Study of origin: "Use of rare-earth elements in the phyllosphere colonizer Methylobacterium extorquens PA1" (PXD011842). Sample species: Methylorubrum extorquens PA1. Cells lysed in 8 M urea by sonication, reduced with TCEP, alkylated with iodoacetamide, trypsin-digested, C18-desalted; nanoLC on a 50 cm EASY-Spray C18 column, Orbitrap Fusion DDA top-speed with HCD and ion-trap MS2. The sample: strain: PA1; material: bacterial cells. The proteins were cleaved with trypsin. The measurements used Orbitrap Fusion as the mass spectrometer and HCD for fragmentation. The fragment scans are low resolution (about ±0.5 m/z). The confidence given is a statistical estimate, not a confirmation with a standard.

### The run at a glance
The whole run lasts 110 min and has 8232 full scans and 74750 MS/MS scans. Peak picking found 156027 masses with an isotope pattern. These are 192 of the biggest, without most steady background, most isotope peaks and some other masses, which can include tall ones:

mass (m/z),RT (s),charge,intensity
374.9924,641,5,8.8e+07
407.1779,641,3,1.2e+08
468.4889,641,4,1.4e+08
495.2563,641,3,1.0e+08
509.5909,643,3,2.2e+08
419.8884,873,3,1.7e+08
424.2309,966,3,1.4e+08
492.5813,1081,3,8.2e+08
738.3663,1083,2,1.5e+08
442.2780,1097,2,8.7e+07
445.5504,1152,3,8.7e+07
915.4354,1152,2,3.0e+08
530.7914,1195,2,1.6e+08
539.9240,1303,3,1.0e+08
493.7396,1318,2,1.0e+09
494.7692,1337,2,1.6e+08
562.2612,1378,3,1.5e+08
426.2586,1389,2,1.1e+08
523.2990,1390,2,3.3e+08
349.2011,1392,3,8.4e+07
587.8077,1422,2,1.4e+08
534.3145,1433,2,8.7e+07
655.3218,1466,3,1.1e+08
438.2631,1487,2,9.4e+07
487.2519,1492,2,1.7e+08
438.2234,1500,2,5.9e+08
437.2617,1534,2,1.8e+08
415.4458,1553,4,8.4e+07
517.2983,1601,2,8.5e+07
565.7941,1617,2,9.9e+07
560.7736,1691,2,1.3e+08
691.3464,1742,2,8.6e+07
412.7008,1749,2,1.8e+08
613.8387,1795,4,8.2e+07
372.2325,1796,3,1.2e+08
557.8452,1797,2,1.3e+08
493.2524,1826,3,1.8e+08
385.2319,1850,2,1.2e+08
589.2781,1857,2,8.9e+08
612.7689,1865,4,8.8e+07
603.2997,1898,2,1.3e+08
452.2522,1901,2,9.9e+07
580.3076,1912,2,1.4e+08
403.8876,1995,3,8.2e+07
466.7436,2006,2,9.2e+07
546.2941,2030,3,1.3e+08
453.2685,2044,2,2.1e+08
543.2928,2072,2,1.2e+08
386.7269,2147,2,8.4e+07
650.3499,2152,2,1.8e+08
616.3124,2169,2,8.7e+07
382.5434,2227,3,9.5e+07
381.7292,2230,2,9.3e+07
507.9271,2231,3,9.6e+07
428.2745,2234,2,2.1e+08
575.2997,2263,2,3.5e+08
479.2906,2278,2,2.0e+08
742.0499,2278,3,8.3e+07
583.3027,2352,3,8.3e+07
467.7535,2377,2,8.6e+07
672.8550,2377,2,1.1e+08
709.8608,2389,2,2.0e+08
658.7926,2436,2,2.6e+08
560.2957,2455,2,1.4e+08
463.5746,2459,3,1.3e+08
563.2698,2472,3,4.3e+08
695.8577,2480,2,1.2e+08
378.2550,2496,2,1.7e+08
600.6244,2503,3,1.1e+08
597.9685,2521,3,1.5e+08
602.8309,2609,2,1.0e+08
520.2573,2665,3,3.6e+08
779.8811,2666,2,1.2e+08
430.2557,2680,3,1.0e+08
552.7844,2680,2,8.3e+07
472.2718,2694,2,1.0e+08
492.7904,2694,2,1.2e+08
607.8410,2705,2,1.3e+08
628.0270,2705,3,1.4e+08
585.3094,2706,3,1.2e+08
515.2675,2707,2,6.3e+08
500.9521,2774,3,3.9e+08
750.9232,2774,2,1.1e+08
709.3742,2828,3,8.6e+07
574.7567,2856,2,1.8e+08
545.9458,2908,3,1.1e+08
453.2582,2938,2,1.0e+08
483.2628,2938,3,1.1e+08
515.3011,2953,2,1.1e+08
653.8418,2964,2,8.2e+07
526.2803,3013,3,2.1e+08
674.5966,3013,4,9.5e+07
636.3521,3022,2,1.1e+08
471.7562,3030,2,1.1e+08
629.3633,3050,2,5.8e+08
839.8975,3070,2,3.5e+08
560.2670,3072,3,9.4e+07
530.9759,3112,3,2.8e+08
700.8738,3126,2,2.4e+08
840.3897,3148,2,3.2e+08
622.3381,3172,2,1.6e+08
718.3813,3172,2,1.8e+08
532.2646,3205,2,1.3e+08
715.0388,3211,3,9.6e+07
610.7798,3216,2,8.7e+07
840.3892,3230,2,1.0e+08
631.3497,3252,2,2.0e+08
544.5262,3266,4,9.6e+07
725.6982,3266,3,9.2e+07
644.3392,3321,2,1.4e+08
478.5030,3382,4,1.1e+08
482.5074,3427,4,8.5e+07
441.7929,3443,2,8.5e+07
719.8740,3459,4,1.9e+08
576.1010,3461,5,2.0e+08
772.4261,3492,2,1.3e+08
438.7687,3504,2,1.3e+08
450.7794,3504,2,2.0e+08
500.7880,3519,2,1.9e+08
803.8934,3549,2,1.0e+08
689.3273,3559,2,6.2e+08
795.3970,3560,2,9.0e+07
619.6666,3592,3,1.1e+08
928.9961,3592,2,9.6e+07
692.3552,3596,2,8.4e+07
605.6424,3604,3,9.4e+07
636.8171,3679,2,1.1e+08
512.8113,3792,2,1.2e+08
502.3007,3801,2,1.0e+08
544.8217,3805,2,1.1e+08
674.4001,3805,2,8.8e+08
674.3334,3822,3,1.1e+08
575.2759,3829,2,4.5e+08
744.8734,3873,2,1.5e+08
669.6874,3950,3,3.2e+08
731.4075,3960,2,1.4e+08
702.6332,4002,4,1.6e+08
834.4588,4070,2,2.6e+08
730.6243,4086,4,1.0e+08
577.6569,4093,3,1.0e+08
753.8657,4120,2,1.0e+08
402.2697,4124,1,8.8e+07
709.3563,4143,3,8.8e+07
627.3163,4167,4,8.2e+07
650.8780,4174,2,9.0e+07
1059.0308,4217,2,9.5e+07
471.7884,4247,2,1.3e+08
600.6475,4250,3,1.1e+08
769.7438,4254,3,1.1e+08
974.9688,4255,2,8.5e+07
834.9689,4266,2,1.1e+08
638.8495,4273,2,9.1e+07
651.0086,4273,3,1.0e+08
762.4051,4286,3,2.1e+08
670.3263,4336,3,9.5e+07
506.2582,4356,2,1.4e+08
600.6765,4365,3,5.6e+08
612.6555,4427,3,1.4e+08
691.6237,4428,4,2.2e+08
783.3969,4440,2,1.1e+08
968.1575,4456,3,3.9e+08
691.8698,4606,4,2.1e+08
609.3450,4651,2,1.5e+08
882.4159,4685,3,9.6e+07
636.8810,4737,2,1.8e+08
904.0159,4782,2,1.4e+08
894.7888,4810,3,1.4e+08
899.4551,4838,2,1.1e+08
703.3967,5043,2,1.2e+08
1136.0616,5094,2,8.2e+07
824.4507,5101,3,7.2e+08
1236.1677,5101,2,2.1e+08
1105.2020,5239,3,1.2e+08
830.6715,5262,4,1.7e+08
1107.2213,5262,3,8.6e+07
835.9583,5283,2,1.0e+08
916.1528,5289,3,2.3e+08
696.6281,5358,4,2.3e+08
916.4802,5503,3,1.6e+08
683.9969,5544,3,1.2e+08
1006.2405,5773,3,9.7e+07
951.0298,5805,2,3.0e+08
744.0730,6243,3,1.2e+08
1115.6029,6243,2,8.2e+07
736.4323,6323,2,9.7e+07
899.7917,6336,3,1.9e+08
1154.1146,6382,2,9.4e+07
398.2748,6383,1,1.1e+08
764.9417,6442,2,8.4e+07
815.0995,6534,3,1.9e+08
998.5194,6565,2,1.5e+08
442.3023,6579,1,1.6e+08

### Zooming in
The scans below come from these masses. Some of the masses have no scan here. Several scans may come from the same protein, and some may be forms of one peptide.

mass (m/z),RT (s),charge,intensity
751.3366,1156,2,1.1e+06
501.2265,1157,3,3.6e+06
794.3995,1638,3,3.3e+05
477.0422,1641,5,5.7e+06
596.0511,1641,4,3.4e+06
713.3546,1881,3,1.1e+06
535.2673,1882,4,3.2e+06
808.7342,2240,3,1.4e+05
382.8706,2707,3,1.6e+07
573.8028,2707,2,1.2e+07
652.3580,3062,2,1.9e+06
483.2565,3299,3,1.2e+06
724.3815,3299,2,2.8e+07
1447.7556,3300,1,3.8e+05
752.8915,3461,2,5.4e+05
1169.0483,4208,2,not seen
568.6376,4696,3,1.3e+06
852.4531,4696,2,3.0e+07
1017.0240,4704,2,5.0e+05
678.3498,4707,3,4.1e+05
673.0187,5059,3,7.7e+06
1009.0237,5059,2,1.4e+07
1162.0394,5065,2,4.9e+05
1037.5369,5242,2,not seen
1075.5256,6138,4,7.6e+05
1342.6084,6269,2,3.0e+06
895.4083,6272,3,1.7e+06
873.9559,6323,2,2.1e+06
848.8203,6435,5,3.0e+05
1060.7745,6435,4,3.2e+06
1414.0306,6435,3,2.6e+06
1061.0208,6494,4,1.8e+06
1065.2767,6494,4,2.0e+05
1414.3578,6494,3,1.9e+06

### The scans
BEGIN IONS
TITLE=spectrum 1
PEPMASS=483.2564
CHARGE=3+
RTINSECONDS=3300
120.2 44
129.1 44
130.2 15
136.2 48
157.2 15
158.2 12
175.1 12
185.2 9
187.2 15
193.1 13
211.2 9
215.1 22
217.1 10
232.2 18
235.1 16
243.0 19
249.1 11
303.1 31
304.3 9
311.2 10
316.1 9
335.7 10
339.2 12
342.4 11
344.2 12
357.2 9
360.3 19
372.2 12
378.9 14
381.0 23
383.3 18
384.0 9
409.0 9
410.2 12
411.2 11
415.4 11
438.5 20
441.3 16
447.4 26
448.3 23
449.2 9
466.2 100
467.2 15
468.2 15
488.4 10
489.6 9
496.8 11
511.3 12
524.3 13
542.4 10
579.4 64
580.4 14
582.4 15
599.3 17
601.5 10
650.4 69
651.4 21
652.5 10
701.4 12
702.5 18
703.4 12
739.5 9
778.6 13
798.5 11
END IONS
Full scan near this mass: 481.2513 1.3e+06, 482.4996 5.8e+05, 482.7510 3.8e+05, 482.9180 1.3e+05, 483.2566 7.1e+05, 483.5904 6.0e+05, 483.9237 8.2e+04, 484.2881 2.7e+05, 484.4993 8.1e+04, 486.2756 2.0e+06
Putative peptide: IEEGLGAQALYAGR (99%)
Peak annotations: y1 175.1, y2 232.2, y3 303.1, y4 466.2, y5 579.4, y6 650.4, b2 243.0, b3 372.2, b5 542.4, b6 599.3, b7²⁺ 335.7, a2 or y2-NH3 215.1, Imm-Y 136.2, y4 M+1 467.2, y5 M+1 580.4, y6 M+1 651.4

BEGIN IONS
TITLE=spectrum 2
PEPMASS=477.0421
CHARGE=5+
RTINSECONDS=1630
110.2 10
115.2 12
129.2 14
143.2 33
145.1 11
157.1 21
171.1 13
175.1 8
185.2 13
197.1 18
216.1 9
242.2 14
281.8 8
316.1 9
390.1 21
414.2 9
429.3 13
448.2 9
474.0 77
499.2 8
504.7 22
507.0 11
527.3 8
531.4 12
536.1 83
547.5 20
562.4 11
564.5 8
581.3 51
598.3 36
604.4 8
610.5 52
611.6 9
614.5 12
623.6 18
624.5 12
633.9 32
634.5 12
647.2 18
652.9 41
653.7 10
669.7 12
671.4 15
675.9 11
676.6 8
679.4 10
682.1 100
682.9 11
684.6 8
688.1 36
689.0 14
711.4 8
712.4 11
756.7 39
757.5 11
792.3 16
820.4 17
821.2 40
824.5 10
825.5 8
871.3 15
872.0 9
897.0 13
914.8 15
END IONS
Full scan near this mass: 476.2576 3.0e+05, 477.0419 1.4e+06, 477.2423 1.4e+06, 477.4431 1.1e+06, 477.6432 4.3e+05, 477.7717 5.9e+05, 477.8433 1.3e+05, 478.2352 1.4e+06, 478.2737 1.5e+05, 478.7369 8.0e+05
Putative peptide: AAVPSGASTGAHEAVELRDGDKSR (99%)
Peak annotations: y1 175.1, y3 390.1, y5 562.4, y5²⁺ 281.8, y12²⁺ 688.1, y13²⁺ 756.7, y15²⁺ 820.4, y16²⁺ 871.3, y16³⁺ 581.3, y17²⁺ 914.8, y17³⁺ 610.5, y18³⁺ 633.9, y19³⁺ 652.9, y20³⁺ 682.1, b2 143.2, b3 242.2, b14²⁺ 604.4, y1-H2O 157.1, y13-NH3³⁺ 499.2, b12²⁺ or y13³⁺ 504.7, Imm-H 110.2

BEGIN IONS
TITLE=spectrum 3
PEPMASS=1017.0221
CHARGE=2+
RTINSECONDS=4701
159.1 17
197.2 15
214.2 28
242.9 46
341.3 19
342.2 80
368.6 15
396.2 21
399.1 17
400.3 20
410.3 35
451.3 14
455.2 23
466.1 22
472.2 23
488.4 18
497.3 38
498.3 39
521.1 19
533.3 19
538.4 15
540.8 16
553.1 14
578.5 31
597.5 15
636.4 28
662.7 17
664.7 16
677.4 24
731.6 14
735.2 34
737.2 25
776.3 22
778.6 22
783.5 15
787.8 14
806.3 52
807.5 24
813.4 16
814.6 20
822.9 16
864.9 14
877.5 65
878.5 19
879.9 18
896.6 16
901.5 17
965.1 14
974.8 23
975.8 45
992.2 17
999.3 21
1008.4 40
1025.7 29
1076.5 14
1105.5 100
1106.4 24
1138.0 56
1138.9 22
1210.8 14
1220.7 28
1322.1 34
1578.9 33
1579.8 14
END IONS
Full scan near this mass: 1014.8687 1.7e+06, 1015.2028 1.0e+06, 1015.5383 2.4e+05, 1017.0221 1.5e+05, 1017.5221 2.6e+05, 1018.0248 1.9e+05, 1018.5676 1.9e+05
Putative peptide: VNQIGSLTETLAAVDM(ox)AQR (99%)
Peak annotations: y4 521.1, y5 636.4, y6 735.2, y7 806.3, y8 877.5, y11 1220.7, y15 1578.9, b2 214.2, b3 342.2, b4 455.2, b8 813.4, b2-NH3 197.2, b10-H2O 1025.7, b12-NH3 1210.8, p-H2O²⁺ 1008.4, y7 M+1 807.5, y8 M+1 878.5, y15 M+1 1579.8

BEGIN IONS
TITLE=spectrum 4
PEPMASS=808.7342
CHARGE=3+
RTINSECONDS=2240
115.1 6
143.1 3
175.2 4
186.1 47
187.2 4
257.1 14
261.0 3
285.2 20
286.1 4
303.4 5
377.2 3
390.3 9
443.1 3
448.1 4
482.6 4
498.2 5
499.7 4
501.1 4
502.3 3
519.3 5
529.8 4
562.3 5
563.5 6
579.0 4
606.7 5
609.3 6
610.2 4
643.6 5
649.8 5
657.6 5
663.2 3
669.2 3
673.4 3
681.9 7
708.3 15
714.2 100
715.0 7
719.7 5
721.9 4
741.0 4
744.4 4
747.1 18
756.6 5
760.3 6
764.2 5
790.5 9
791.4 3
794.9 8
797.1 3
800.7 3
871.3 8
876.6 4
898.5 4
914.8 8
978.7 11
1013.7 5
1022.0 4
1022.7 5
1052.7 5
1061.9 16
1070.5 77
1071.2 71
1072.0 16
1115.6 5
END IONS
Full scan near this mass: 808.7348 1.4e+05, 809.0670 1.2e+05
Relative to scan 2, this peptide measures about 43.01 Da heavier. The peaks in common include scan 2's y1, y3, y5 and y13²⁺. Moved by the same mass: that scan's b2 to 186.1, b3 to 285.2.
Putative peptide: (carb)-AAVPSGASTGAHEAVELRDGDKSR (85%); else something else (15%)
Peak annotations: y1 175.2, y3 390.3, y5 562.3, y13²⁺ 756.6, y19²⁺ 978.7, y20²⁺ 1022.0, y21²⁺ 1070.5, y21³⁺ 714.2, y22³⁺ 747.1, b1 115.1, b2 186.1, b3 285.2, a3 257.1, y21-H2O²⁺ or y21-NH3²⁺ 1061.9

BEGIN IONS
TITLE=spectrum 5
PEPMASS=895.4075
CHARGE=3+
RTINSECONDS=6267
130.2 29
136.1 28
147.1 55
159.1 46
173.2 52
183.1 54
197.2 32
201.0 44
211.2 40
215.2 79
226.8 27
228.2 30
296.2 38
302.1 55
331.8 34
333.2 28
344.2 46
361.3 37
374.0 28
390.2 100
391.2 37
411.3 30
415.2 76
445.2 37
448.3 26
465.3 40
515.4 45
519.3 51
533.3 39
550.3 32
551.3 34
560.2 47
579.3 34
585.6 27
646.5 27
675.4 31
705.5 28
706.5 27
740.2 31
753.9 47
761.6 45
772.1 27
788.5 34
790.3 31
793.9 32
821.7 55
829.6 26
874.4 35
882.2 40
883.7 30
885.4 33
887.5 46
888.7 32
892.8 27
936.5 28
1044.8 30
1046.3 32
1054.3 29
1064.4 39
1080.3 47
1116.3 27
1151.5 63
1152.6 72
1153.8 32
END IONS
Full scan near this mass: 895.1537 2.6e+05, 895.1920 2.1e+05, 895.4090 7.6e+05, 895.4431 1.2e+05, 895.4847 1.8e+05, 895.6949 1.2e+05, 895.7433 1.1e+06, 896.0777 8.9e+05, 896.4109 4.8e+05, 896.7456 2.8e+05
Putative peptide: LTEAYPILSIEDGMSEDDWEGWK (99%)
Peak annotations: y1 147.1, y2 333.2, y3 390.2, y4 519.3, y5 705.5, y8 1064.4, y9 1151.5, y15²⁺ 892.8, y18²⁺ 1054.3, b2 215.2, b3 344.2, b4 415.2, b6 675.4, b7 788.5, y1-NH3 130.2, b2-H2O 197.2, Imm-Y 136.1, Imm-W 159.1, y3 M+1 391.2

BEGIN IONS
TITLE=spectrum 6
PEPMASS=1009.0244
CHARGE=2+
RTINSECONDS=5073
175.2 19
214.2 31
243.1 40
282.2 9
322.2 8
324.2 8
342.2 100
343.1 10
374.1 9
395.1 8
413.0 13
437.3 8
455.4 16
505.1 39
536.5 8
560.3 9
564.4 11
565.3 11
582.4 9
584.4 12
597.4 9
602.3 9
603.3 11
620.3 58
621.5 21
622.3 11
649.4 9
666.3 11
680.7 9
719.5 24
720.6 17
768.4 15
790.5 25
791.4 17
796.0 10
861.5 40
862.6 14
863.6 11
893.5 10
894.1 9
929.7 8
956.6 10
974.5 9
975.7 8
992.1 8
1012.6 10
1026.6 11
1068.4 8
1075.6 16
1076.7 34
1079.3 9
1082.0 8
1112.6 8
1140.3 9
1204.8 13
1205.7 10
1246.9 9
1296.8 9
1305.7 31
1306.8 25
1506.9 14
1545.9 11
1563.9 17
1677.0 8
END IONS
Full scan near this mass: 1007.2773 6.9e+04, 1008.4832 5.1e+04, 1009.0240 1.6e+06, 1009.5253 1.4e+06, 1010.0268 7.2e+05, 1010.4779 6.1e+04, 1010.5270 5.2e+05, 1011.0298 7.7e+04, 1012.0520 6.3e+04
Relative to scan 3, this peptide measures about 16.00 Da lighter. Shared peaks include scan 3's b2, b3 and b4. Moved by the same mass: that scan's y4 to 505.1, y5 to 620.3, y6 to 719.5, y7 to 790.5, y8 to 861.5.
Putative peptide: VNQIGSLTETLAAVDMAQR (99%)
Peak annotations: y1 175.2, y3 374.1, y4 505.1, y5 620.3, y6 719.5, y7 790.5, y8 861.5, y9 974.5, y10 1075.6, y11 1204.8, y12 1305.7, b2 214.2, b3 342.2, b4 455.4, y5-H2O 602.3, y9-H2O 956.6, y15-NH3 1545.9, b3-H2O 324.2, b4-H2O 437.3, b6-NH3 582.4, b10-NH3 1026.6, y5 M+1 621.5, y8 M+1 862.6, y11 M+1 1205.7, y12 M+1 1306.8

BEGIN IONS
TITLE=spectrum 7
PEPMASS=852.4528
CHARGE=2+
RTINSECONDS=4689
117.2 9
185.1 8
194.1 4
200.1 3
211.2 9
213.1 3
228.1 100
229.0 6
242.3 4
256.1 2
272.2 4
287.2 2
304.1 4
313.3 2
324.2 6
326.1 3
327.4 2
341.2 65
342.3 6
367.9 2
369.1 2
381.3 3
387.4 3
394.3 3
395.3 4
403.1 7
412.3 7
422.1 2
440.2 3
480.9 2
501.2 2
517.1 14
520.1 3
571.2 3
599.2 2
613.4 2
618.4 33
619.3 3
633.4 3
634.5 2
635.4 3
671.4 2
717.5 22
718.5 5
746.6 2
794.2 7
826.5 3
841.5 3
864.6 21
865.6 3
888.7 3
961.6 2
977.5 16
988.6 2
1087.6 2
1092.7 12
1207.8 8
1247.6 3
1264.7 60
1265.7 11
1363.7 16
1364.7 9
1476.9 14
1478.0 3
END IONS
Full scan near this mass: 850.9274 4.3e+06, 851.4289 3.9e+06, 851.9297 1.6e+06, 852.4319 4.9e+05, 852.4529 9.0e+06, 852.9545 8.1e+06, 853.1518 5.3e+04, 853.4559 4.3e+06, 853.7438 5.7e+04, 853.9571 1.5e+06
Putative peptide: VQLVGDDLFVTNVER (99%)
Peak annotations: y2 304.1, y3 403.1, y4 517.1, y5 618.4, y6 717.5, y7 864.6, y8 977.5, y9 1092.7, y10 1207.8, y11 1264.7, y12 1363.7, y13 1476.9, b2 228.1, b3 341.2, b4 440.2, y2-NH3 287.2, y11-NH3 1247.6, b2-NH3 211.2, b3-NH3 324.2, a2 200.1, a3 313.3, a4 412.3, y5 M+1 619.3, y6 M+1 718.5, y7 M+1 865.6, y11 M+1 1265.7, y12 M+1 1364.7, y13 M+1 1478.0

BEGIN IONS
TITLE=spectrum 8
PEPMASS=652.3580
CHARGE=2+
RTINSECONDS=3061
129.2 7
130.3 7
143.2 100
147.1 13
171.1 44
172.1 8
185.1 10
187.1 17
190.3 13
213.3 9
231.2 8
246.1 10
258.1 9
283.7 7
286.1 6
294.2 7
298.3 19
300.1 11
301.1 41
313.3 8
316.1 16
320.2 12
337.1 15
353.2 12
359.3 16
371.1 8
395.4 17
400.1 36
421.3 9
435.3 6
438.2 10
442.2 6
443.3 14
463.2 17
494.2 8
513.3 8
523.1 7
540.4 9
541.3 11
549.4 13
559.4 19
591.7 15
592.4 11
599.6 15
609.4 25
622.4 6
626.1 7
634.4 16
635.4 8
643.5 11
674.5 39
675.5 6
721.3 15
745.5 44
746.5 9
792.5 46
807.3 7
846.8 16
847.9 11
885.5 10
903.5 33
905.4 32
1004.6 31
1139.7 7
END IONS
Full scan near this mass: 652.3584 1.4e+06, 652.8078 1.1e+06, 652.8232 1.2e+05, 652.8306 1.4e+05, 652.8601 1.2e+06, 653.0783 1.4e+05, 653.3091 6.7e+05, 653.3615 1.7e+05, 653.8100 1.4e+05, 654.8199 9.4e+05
Putative peptide: GIETGTAN(deam)SILVK (98%)
Peak annotations: y1 147.1, y2 246.1, y3 359.3, y5 559.4, y6 674.5, y7 745.5, y9 903.5, y10 1004.6, b2 171.1, b3 300.1, y1-H2O 129.2, y9-H2O 885.5, b6-H2O 541.3, b12-H2O 1139.7, a2 143.2, p-H2O²⁺ 643.5, y6 M+1 675.5, y7 M+1 746.5

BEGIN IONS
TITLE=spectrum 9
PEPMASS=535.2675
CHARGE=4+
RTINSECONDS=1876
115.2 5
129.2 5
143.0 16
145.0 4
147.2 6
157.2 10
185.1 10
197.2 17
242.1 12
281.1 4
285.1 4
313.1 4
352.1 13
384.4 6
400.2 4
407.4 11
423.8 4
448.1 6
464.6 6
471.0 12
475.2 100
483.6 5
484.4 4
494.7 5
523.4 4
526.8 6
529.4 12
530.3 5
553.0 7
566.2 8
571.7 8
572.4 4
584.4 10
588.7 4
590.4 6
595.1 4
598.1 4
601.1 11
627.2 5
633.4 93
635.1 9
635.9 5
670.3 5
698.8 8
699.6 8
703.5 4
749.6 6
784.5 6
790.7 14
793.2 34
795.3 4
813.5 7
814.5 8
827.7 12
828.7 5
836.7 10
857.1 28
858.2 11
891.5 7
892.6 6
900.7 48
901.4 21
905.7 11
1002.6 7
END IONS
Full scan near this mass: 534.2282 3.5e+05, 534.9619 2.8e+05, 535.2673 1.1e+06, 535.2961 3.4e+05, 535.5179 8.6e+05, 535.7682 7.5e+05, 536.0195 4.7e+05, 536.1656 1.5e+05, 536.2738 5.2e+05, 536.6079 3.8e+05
Compared with scan 2, the neutral mass is about 243.13 Da lighter. Shared peaks include that scan's b2 and b3. Shifted by that mass, divided by the ion's charge: scan 2's y3 to 147.2 (y1 here), y13²⁺ to 635.1 (y11²⁺ here), y15²⁺ to 698.8 (y13²⁺ here), y16²⁺ to 749.6 (y14²⁺ here), y17²⁺ to 793.2 (y15²⁺ here).
Putative peptide: AAVPSGASTGAHEAVELRDGDK (99%)
Peak annotations: y1 147.2, y5 590.4, y6 703.5, y6²⁺ 352.1, y9 1002.6, y11²⁺ 635.1, y12²⁺ 670.3, y13²⁺ 698.8, y14²⁺ 749.6, y15²⁺ 793.2, y17²⁺ 857.1, y18²⁺ 900.7, y18³⁺ 601.1, y19³⁺ 633.4, b2 143.0, b3 242.1, y1-H2O 129.2, y7-H2O 814.5

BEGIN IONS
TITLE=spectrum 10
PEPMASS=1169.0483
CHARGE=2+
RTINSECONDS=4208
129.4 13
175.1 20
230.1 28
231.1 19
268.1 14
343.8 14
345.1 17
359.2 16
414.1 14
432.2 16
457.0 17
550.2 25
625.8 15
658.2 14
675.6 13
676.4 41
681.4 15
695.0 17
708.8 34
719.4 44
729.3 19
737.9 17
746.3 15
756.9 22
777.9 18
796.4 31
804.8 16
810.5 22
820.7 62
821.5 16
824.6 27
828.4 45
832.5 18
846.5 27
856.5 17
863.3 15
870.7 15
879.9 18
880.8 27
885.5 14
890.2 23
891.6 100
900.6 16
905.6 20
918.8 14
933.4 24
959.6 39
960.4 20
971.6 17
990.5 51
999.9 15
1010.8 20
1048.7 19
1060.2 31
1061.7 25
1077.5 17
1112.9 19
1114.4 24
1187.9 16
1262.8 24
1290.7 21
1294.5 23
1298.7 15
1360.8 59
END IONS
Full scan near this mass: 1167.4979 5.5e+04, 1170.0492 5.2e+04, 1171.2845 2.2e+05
Putative peptide: (cam)-SGETEDSTIADLAVATNC(cam)GQIK (35%); else something else (65%)
Peak annotations: y6 719.4, y7 820.7, y8 891.6, y9 990.5, y10 1061.7, y13 1360.8, b4 432.2, b6 676.4, b10 1048.7, b4-H2O 414.1, b6-H2O 658.2, b8-H2O 846.5, b9-H2O 959.6, y7 M+1 821.5

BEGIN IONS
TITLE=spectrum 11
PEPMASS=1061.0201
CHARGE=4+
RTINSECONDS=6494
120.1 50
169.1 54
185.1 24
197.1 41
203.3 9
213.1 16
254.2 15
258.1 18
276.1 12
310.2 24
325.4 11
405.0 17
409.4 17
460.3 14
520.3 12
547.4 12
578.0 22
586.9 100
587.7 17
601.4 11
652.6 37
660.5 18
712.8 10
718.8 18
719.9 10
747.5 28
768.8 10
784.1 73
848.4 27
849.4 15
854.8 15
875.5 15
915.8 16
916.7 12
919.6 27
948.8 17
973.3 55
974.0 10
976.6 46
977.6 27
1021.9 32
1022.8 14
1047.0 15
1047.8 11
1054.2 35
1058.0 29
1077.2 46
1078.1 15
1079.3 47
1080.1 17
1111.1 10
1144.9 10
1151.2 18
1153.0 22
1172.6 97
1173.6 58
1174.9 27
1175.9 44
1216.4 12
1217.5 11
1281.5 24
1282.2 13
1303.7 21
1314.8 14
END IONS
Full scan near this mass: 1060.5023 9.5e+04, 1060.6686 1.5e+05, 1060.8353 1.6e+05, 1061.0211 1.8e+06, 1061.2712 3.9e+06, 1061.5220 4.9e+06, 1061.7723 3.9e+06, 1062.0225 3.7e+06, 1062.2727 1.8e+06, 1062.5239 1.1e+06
Putative peptide: VLPVPMMNIVN(deam)GGAHADNPIDFQEFMVMPVGATSLSDAVR (55%); else VLPVPMMNIVNGGAHADN(deam)PIDFQEFMVMPVGATSLSDAVR (10%); else something else (35%)
Same sequence; the site is what is uncertain.
Peak annotations for the leading candidate: y4 460.3, y5 547.4, y6 660.5, y7 747.5, y8 848.4, y9 919.6, y10 976.6, y12 1172.6, y12²⁺ 586.9, y13 1303.7, y13²⁺ 652.6, b2 213.1, b3 310.2, b4 409.4, b20²⁺ 1021.9, b21²⁺ 1079.3, b24²⁺ 1281.5, a2 185.1, Imm-F 120.1, y8 M+1 849.4, y12 M+1 1173.6

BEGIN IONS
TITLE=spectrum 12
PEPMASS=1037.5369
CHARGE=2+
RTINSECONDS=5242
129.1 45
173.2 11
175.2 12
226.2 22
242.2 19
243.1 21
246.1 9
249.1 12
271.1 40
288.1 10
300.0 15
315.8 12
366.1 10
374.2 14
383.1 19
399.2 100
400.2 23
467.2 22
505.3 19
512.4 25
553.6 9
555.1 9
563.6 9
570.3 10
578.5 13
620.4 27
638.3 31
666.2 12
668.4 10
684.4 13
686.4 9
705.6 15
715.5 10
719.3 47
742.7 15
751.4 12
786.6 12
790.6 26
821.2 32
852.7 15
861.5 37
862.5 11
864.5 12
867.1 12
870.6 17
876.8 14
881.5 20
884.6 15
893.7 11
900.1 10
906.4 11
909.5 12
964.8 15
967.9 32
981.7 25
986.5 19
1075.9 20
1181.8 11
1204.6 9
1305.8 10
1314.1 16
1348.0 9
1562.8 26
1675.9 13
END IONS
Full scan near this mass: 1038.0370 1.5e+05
Against scan 6, this peptide measures about 57.02 Da heavier. The peaks in common include that scan's y3, y4, y5, y6, y7, y8, y11 and y12. Moved by the same mass: scan 6's b2 to 271.1, b3 to 399.2, b4 to 512.4.
Putative peptide: (cam)-VNQIGSLTETLAAVDMAQR (75%); else something else (25%)
Peak annotations: y1 175.2, y3 374.2, y4 505.3, y5 620.4, y6 719.3, y7 790.6, y8 861.5, y11 1204.6, y12 1305.8, y15 1562.8, y16 1675.9, b2 271.1, b3 399.2, b4 512.4, b8 870.6, y17-H2O²⁺ 893.7, b6-H2O 638.3, b7-H2O 751.4, b9-H2O 981.7, a1 129.1, b3 M+1 400.2, y8 M+1 862.5

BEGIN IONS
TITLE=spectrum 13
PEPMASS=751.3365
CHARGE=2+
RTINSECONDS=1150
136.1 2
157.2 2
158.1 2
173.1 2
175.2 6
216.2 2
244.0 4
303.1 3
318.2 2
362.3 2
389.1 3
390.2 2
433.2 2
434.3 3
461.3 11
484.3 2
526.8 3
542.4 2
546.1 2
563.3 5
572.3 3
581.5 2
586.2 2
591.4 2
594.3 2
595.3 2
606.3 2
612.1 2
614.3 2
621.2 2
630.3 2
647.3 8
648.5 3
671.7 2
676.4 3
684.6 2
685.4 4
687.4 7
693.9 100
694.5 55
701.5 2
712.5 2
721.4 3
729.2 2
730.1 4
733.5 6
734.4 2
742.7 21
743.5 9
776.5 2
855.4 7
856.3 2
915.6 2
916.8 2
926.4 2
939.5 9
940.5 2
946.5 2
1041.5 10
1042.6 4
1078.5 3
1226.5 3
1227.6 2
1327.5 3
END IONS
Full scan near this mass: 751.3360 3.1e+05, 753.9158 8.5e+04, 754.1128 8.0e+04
Putative peptide: DGAYRYEGEGQTR (99%)
Peak annotations: y1 175.2, y4 461.3, y6 647.3, y7 776.5, y8 939.5, y12²⁺ 693.9, b2 173.1, b3 244.0, b5 563.3, b7 855.4, b9 1041.5, b11 1226.5, b12 1327.5, y1-H2O 157.2, y1-NH3 158.1, y5-H2O 572.3, y6-NH3 630.3, y9-NH3 1078.5, b4-H2O 389.1, b5-NH3 546.1, a3 216.2, p-H2O²⁺ 742.7, Imm-Y 136.1, b7 M+1 856.3, y8 M+1 940.5, b9 M+1 1042.6, b11 M+1 1227.6

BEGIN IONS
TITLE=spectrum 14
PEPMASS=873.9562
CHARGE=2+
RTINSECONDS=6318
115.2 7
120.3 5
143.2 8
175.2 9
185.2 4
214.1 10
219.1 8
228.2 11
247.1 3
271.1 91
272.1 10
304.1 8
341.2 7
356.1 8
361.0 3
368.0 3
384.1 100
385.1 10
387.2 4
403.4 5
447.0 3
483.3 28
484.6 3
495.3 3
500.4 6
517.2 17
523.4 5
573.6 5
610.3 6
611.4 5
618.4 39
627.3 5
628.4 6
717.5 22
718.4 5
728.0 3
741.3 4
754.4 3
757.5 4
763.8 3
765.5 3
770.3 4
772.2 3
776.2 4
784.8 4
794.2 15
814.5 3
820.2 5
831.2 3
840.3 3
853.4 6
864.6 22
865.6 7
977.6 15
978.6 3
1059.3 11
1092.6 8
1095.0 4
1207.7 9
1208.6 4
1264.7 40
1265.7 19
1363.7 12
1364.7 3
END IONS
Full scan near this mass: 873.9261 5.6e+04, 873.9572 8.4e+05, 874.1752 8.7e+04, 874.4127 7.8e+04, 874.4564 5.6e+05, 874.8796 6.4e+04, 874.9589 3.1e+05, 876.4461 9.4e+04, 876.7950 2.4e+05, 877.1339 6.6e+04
Relative to scan 7, the neutral mass is about 43.01 Da heavier. Recurring here: that scan's y5, y6, y7, y8, y9, y10, y11 and y12. Moved by the same mass: scan 7's b2 to 271.1, b3 to 384.1, b4 to 483.3.
Putative peptide: (carb)-VQLVGDDLFVTNVER (90%)
Peak annotations: y1 175.2, y2 304.1, y4 517.2, y5 618.4, y6 717.5, y7 864.6, y8 977.6, y9 1092.6, y10 1207.7, y11 1264.7, y12 1363.7, b1 143.2, b2 271.1, b3 384.1, b4 483.3, b7 770.3, y4-NH3 500.4, y14-H2O²⁺ 794.2, b5-NH3 523.4, a1 115.2, b3 M+1 385.1, y6 M+1 718.4, y7 M+1 865.6, y8 M+1 978.6, y10 M+1 1208.6, y11 M+1 1265.7, y12 M+1 1364.7

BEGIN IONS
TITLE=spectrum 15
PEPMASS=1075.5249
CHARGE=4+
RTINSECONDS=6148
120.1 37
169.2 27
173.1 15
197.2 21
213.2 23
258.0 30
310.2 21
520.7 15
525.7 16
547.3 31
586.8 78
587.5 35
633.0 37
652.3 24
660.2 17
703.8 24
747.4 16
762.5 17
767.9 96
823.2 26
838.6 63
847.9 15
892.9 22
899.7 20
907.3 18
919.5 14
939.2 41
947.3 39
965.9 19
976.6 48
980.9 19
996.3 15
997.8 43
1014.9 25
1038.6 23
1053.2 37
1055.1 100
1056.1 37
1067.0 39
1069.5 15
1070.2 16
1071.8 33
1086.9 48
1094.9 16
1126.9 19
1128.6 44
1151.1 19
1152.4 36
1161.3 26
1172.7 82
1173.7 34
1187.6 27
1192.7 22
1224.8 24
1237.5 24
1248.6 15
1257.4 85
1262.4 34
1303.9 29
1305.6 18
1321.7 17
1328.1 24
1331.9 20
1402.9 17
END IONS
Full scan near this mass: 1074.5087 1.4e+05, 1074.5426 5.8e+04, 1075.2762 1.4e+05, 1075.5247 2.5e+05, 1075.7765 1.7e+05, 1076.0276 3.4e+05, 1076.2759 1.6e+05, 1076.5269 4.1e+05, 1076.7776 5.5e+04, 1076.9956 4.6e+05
Putative peptide: no reliable match

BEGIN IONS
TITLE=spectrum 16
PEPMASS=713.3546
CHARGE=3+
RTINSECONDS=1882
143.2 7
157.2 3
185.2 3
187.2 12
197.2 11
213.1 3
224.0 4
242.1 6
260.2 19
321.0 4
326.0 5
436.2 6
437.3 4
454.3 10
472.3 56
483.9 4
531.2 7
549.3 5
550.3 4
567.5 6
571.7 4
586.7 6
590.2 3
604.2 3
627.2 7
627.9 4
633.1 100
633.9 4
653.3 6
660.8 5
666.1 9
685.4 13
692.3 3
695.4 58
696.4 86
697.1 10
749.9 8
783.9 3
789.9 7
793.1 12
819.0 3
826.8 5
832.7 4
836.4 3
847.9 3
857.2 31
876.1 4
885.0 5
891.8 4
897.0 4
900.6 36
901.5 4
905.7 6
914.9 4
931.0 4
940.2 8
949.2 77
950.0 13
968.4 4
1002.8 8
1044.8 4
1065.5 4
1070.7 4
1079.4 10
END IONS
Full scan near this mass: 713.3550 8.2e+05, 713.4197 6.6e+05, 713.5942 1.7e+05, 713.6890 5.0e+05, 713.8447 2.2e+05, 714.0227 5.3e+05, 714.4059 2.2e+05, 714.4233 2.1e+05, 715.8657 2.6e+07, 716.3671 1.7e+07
The same neutral mass as scan 9, in a different charge state and at about the same time. The peaks in common include that scan's b3, y5, y9, y14²⁺, y15²⁺, y17²⁺, y18²⁺ and y19³⁺.
Putative peptide: AAVPSGASTGAHEAVELRDGDK (90%)
Peak annotations: y5 590.2, y9 1002.8, y14²⁺ 749.9, y15²⁺ 793.1, y17²⁺ 857.2, y18²⁺ 900.6, y19²⁺ 949.2, y19³⁺ 633.1, y20³⁺ 666.1, b2 143.2, b3 242.1, y6-H2O 685.4, y19-H2O²⁺ 940.2

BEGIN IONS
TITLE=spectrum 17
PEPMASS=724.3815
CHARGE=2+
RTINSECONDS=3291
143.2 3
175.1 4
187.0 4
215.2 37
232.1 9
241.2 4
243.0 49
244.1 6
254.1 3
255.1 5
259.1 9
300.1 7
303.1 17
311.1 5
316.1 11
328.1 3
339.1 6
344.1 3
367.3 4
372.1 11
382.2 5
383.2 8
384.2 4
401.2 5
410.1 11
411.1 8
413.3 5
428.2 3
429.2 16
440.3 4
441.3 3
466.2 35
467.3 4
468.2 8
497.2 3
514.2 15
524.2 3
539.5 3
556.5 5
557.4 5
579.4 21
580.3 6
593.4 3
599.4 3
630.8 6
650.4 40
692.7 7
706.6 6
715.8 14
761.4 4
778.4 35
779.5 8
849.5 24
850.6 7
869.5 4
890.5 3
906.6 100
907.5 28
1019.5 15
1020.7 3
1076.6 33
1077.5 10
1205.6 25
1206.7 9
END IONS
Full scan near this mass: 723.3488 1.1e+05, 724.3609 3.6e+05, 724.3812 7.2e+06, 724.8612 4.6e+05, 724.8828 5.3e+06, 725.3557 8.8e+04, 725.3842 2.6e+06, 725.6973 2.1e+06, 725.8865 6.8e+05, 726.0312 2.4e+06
Same neutral mass as scan 1, at another charge and at about the same time. The peaks in common include that scan's b3, b6, y1, y2, y3, y4, y5 and y6.
Putative peptide: IEEGLGAQALYAGR (99%)
Peak annotations: y1 175.1, y2 232.1, y3 303.1, y4 466.2, y5 579.4, y6 650.4, y7 778.4, y8 849.5, y9 906.6, y10 1019.5, y11 1076.6, y12 1205.6, b2 243.0, b3 372.1, b4 429.2, b6 599.4, b9 869.5, y7-NH3 761.4, b5-H2O 524.2, a2 215.2, a4 401.2, a5 514.2, y4 M+1 467.3, y5 M+1 580.3, y7 M+1 779.5, y8 M+1 850.6, y9 M+1 907.5, y10 M+1 1020.7, y11 M+1 1077.5, y12 M+1 1206.7

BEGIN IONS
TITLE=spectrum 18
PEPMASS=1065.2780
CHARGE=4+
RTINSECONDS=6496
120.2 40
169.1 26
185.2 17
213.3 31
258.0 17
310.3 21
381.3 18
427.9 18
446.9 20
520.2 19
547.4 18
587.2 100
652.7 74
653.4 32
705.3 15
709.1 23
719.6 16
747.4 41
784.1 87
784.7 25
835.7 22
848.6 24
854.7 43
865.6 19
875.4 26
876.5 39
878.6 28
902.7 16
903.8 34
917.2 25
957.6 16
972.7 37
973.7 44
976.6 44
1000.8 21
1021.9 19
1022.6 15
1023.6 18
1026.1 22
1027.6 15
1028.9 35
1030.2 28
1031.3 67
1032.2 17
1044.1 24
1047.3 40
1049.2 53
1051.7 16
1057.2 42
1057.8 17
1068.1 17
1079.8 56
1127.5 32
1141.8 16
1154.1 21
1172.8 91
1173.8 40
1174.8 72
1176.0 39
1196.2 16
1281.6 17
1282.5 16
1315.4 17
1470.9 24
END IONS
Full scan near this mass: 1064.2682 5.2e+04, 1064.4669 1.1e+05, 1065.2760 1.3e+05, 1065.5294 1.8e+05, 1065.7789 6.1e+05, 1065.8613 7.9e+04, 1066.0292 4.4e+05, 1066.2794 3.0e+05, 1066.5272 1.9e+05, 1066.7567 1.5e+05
Putative peptide: VLPVPM(ox)MNIVNGGAHADNPIDFQEFMVMPVGATSLSDAVR as its M+2 isotope (50%); else VLPVPMM(ox)NIVNGGAHADNPIDFQEFMVMPVGATSLSDAVR as its M+2 isotope (15%); else VLPVPMMNIVNGGAHADNPIDFQEFM(ox)VMPVGATSLSDAVR as its M+2 isotope (10%); else VLPVPMMNIVNGGAHADNPIDFQEFMVM(ox)PVGATSLSDAVR as its M+2 isotope (5%); else something else (20%)
Same sequence; the site is what is uncertain.
Peak annotations for the leading candidate: y5 547.4, y7 747.4, y8 848.6, y10 976.6, y12 1172.8, y12²⁺ 587.2, y13²⁺ 652.7, y27³⁺ 973.7, b2 213.3, b3 310.3, b6 653.4, b7 784.7, b12 1281.6, b19²⁺ 972.7, b20²⁺ 1028.9, a2 185.2, a4 381.3, Imm-F 120.2, y12 M+1 1173.8, b12 M+1 1282.5

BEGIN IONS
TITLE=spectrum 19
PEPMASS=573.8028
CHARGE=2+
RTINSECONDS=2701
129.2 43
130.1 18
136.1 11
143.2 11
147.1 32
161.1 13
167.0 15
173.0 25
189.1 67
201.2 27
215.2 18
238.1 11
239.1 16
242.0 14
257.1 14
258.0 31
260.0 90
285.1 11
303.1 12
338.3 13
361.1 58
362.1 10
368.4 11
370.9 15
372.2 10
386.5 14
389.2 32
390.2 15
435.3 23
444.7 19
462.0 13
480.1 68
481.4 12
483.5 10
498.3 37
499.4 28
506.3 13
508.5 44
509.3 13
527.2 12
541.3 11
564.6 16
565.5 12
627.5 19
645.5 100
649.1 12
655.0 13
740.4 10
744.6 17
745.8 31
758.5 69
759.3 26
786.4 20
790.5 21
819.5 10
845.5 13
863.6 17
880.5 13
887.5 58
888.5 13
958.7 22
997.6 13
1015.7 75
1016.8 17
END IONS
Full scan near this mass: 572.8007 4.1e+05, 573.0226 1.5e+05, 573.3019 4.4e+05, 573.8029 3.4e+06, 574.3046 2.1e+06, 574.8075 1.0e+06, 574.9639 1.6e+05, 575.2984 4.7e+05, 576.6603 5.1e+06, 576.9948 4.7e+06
Putative peptide: MGAEIFHTLK (99%)
Peak annotations: y1 147.1, y3 361.1, y4 498.3, y5 645.5, y6 758.5, y7 887.5, y8 958.7, y8²⁺ 480.1, y9 1015.7, y9²⁺ 508.5, b2 189.1, b4 389.2, b6 649.1, b7 786.4, y1-H2O 129.2, y6-H2O 740.4, y9-H2O 997.6, b3-H2O 242.0, a2 161.1, b3 or y2 260.0, y3 M+1 362.1, y6 M+1 759.3, y7 M+1 888.5, y9 M+1 1016.8

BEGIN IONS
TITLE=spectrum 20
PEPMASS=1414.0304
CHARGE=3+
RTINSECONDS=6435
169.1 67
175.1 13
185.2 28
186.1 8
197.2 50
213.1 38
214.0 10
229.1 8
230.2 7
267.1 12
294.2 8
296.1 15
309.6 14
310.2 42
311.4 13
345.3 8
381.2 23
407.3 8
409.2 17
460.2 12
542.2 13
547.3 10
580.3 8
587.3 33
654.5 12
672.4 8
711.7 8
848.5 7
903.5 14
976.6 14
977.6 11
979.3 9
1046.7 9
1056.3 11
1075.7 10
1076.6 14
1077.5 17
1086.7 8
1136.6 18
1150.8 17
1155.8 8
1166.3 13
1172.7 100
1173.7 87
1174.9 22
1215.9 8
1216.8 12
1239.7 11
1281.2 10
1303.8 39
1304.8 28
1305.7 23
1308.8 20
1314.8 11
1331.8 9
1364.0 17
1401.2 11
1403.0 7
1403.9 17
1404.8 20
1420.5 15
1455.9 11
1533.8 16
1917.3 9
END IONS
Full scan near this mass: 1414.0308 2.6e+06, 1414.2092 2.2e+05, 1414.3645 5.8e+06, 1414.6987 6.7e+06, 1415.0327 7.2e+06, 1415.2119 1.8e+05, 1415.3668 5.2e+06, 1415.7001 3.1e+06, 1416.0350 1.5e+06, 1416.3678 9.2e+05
Putative peptide: VLPVPMMNIVNGGAHADNPIDFQEFMVMPVGATSLSDAVR (90%)
Peak annotations: y1 175.1, y3 345.3, y4 460.2, y5 547.3, y8 848.5, y10 976.6, y11 1075.7, y12 1172.7, y12²⁺ 587.3, y13 1303.8, y14 1403.0, y15 1533.8, b2 213.1, b3 310.2, b4 409.2, y12-NH3 1155.8, b10-H2O 1076.6, b10-NH3 1077.5, a2 185.2, y12 M+1 1173.7

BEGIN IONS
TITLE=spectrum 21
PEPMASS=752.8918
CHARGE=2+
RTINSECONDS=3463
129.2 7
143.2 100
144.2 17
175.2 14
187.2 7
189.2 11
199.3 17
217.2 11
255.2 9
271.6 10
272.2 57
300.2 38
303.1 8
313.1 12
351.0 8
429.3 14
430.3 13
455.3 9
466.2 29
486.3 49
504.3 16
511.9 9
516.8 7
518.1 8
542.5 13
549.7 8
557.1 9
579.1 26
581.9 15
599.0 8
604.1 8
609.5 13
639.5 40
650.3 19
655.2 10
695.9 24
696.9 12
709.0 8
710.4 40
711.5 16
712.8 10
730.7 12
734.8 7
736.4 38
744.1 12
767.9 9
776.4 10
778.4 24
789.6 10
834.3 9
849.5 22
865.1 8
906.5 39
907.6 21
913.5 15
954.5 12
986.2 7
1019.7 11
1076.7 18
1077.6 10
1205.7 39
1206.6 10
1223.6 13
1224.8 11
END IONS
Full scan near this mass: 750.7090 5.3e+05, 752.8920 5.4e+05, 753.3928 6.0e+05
Relative to scan 17, the neutral mass is about 57.02 Da heavier. Recurring here: that scan's y4, y6, y7, y8, y9, y10, y11 and y12. Shifted by that mass: that scan's b2 to 300.2, b3 to 429.3, b4 to 486.3.
Putative peptide: (cam)-IEEGLGAQALYAGR (70%); else something else (30%)
Peak annotations: y1 175.2, y3 303.1, y4 466.2, y6 650.3, y7 778.4, y8 849.5, y9 906.5, y10 1019.7, y11 1076.7, y12 1205.7, b2 300.2, b3 429.3, b4 486.3, a1 143.2, a2 272.2, p-H2O²⁺ 744.1, y9 M+1 907.6, y11 M+1 1077.6, y12 M+1 1206.6

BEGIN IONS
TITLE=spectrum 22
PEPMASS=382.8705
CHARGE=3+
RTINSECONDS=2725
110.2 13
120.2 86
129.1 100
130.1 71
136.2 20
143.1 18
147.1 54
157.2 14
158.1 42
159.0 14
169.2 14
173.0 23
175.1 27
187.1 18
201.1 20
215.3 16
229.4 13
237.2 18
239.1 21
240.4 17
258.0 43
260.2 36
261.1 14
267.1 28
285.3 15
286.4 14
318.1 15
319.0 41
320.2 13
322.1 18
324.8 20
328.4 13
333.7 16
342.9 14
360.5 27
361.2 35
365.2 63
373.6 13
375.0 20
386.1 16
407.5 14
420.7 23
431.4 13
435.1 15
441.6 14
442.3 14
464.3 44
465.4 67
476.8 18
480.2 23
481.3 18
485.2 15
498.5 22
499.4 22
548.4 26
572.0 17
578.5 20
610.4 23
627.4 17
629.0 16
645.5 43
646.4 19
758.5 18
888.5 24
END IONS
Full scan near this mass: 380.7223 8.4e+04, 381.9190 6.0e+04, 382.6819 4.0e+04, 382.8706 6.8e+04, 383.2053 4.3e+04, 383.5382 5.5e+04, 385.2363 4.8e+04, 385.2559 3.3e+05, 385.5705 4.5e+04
Same neutral mass as scan 19, at another charge and at about the same time. The peaks in common include scan 19's y1, y3, y5 and y6.
Putative peptide: MGAEIFHTLK (99%)
Peak annotations: y1 147.1, y3 361.2, y5 645.5, y6 758.5, y1-H2O 129.1, b3 or y2 260.2, Imm-H 110.2, Imm-F 120.2, y5 M+1 646.4

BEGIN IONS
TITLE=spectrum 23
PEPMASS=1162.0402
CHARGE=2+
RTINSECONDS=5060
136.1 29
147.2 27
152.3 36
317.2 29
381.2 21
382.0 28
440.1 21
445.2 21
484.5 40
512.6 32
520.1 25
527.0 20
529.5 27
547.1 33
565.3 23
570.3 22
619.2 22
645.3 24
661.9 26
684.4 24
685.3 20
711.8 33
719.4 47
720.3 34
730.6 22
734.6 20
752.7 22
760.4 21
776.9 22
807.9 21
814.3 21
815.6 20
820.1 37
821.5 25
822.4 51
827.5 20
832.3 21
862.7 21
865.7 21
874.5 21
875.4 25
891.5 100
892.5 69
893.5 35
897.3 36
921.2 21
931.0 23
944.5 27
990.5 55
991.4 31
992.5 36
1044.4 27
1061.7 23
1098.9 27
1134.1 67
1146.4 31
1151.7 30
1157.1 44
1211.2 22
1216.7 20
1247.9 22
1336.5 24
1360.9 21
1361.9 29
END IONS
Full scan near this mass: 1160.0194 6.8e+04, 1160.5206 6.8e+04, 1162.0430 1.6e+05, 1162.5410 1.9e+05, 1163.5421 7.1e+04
Putative peptide: (carb)-SGETEDSTIADLAVATNC(cam)GQIK (80%); else something else (20%)
Peak annotations: y1 147.2, y4 445.2, y6 719.4, y8 891.5, y9 990.5, y10 1061.7, y12²⁺ 645.3, b3 317.2, b5 547.1, y8-NH3 874.5, y10-NH3 1044.4, b8-H2O 832.3, y8 M+1 892.5, y9 M+1 991.4

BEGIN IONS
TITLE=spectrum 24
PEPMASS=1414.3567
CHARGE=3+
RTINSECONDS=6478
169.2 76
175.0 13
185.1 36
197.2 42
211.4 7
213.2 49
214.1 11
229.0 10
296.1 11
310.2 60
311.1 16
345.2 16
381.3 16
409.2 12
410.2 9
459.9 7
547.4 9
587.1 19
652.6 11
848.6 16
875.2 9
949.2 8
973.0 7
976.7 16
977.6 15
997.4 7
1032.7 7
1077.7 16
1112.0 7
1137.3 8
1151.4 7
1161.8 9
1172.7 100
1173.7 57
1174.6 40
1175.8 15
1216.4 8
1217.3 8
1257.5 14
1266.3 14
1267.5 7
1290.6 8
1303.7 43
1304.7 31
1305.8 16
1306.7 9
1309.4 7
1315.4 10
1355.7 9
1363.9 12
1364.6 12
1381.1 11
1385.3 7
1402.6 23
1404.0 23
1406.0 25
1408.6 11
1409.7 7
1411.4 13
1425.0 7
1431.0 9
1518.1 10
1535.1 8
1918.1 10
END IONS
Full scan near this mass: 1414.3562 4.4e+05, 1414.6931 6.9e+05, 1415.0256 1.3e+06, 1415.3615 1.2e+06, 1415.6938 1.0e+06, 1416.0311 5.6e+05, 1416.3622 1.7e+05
Against scan 20, the neutral mass is about 0.98 Da heavier. Recurring here: scan 20's y3, y5, y8, y10, y12, y12²⁺, y13 and y14.
Putative peptide: VLPVPMMNIVN(deam)GGAHADNPIDFQEFMVMPVGATSLSDAVR (70%); else VLPVPMMNIVNGGAHADN(deam)PIDFQEFMVMPVGATSLSDAVR (10%); else something else (20%)
Same sequence; the site is what is uncertain.
Peak annotations for the leading candidate: y1 175.0, y3 345.2, y5 547.4, y8 848.6, y10 976.7, y12 1172.7, y12²⁺ 587.1, y13 1303.7, y13²⁺ 652.6, y14 1402.6, y25²⁺ 1355.7, b2 213.2, b3 310.2, b4 409.2, b23²⁺ 1216.4, b28²⁺ 1535.1, b10-NH3 1077.7, b26-H2O²⁺ 1411.4, a2 185.1, a4 381.3, p-H2O³⁺ 1408.6, y12 M+1 1173.7, y13 M+1 1304.7

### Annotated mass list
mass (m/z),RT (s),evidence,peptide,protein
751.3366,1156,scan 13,DGAYRYEGEGQTR,eno
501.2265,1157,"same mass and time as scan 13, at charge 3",DGAYRYEGEGQTR,eno
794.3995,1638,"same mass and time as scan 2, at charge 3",AAVPSGASTGAHEAVELRDGDKSR,eno
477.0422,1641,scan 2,AAVPSGASTGAHEAVELRDGDKSR,eno
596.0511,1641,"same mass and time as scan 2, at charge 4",AAVPSGASTGAHEAVELRDGDKSR,eno
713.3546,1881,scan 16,AAVPSGASTGAHEAVELRDGDK,eno
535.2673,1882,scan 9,AAVPSGASTGAHEAVELRDGDK,eno
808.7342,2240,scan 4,(carb)-AAVPSGASTGAHEAVELRDGDKSR,eno
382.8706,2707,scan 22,MGAEIFHTLK,eno
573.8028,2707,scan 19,MGAEIFHTLK,eno
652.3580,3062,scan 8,GIETGTAN(deam)SILVK,eno
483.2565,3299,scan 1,IEEGLGAQALYAGR,eno
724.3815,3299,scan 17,IEEGLGAQALYAGR,eno
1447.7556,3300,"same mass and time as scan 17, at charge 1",IEEGLGAQALYAGR,eno
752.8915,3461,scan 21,(cam)-IEEGLGAQALYAGR (uncertain),"eno, if the peptide is right"
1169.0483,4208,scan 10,(cam)-SGETEDSTIADLAVATNC(cam)GQIK (only a guess),"eno, if the peptide is right"
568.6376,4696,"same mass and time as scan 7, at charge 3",VQLVGDDLFVTNVER,eno
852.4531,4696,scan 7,VQLVGDDLFVTNVER,eno
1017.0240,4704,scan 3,VNQIGSLTETLAAVDM(ox)AQR,eno
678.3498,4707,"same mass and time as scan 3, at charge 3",VNQIGSLTETLAAVDM(ox)AQR,eno
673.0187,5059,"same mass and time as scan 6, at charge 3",VNQIGSLTETLAAVDMAQR,eno
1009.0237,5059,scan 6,VNQIGSLTETLAAVDMAQR,eno
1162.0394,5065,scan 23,(carb)-SGETEDSTIADLAVATNC(cam)GQIK (uncertain),"eno, if the peptide is right"
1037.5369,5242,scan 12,(cam)-VNQIGSLTETLAAVDMAQR (uncertain),"eno, if the peptide is right"
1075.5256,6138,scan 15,unassigned,-
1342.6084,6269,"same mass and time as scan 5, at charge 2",LTEAYPILSIEDGMSEDDWEGWK,eno
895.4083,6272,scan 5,LTEAYPILSIEDGMSEDDWEGWK,eno
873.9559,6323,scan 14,(carb)-VQLVGDDLFVTNVER,eno
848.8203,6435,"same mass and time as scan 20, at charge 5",VLPVPMMNIVNGGAHADNPIDFQEFMVMPVGATSLSDAVR,eno
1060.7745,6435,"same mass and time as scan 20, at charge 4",VLPVPMMNIVNGGAHADNPIDFQEFMVMPVGATSLSDAVR,eno
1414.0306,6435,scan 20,VLPVPMMNIVNGGAHADNPIDFQEFMVMPVGATSLSDAVR,eno
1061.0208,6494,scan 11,VLPVPMMNIVN(deam)GGAHADNPIDFQEFMVMPVGATSLSDAVR (uncertain),"eno, if the peptide is right"
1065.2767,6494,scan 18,VLPVPM(ox)MNIVNGGAHADNPIDFQEFMVMPVGATSLSDAVR as its M+2 isotope (site uncertain),eno
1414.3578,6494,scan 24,VLPVPMMNIVN(deam)GGAHADNPIDFQEFMVMPVGATSLSDAVR (uncertain),"eno, if the peptide is right"

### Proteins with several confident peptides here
- Scans 1, 2, 3, 4, 5, 6, 7, 8, 9, 13, 14, 16, 17, 18, 19, 20 and 22: 10 peptides of Enolase (eno, A9W6G9, Methylorubrum extorquens). These scans cover residues 35-58, 141-190, 251-263, 275-297, 307-321, 325-356 and 407-420 of its 429 residues. Scans 10, 11, 12, 21, 23 and 24 may belong here too.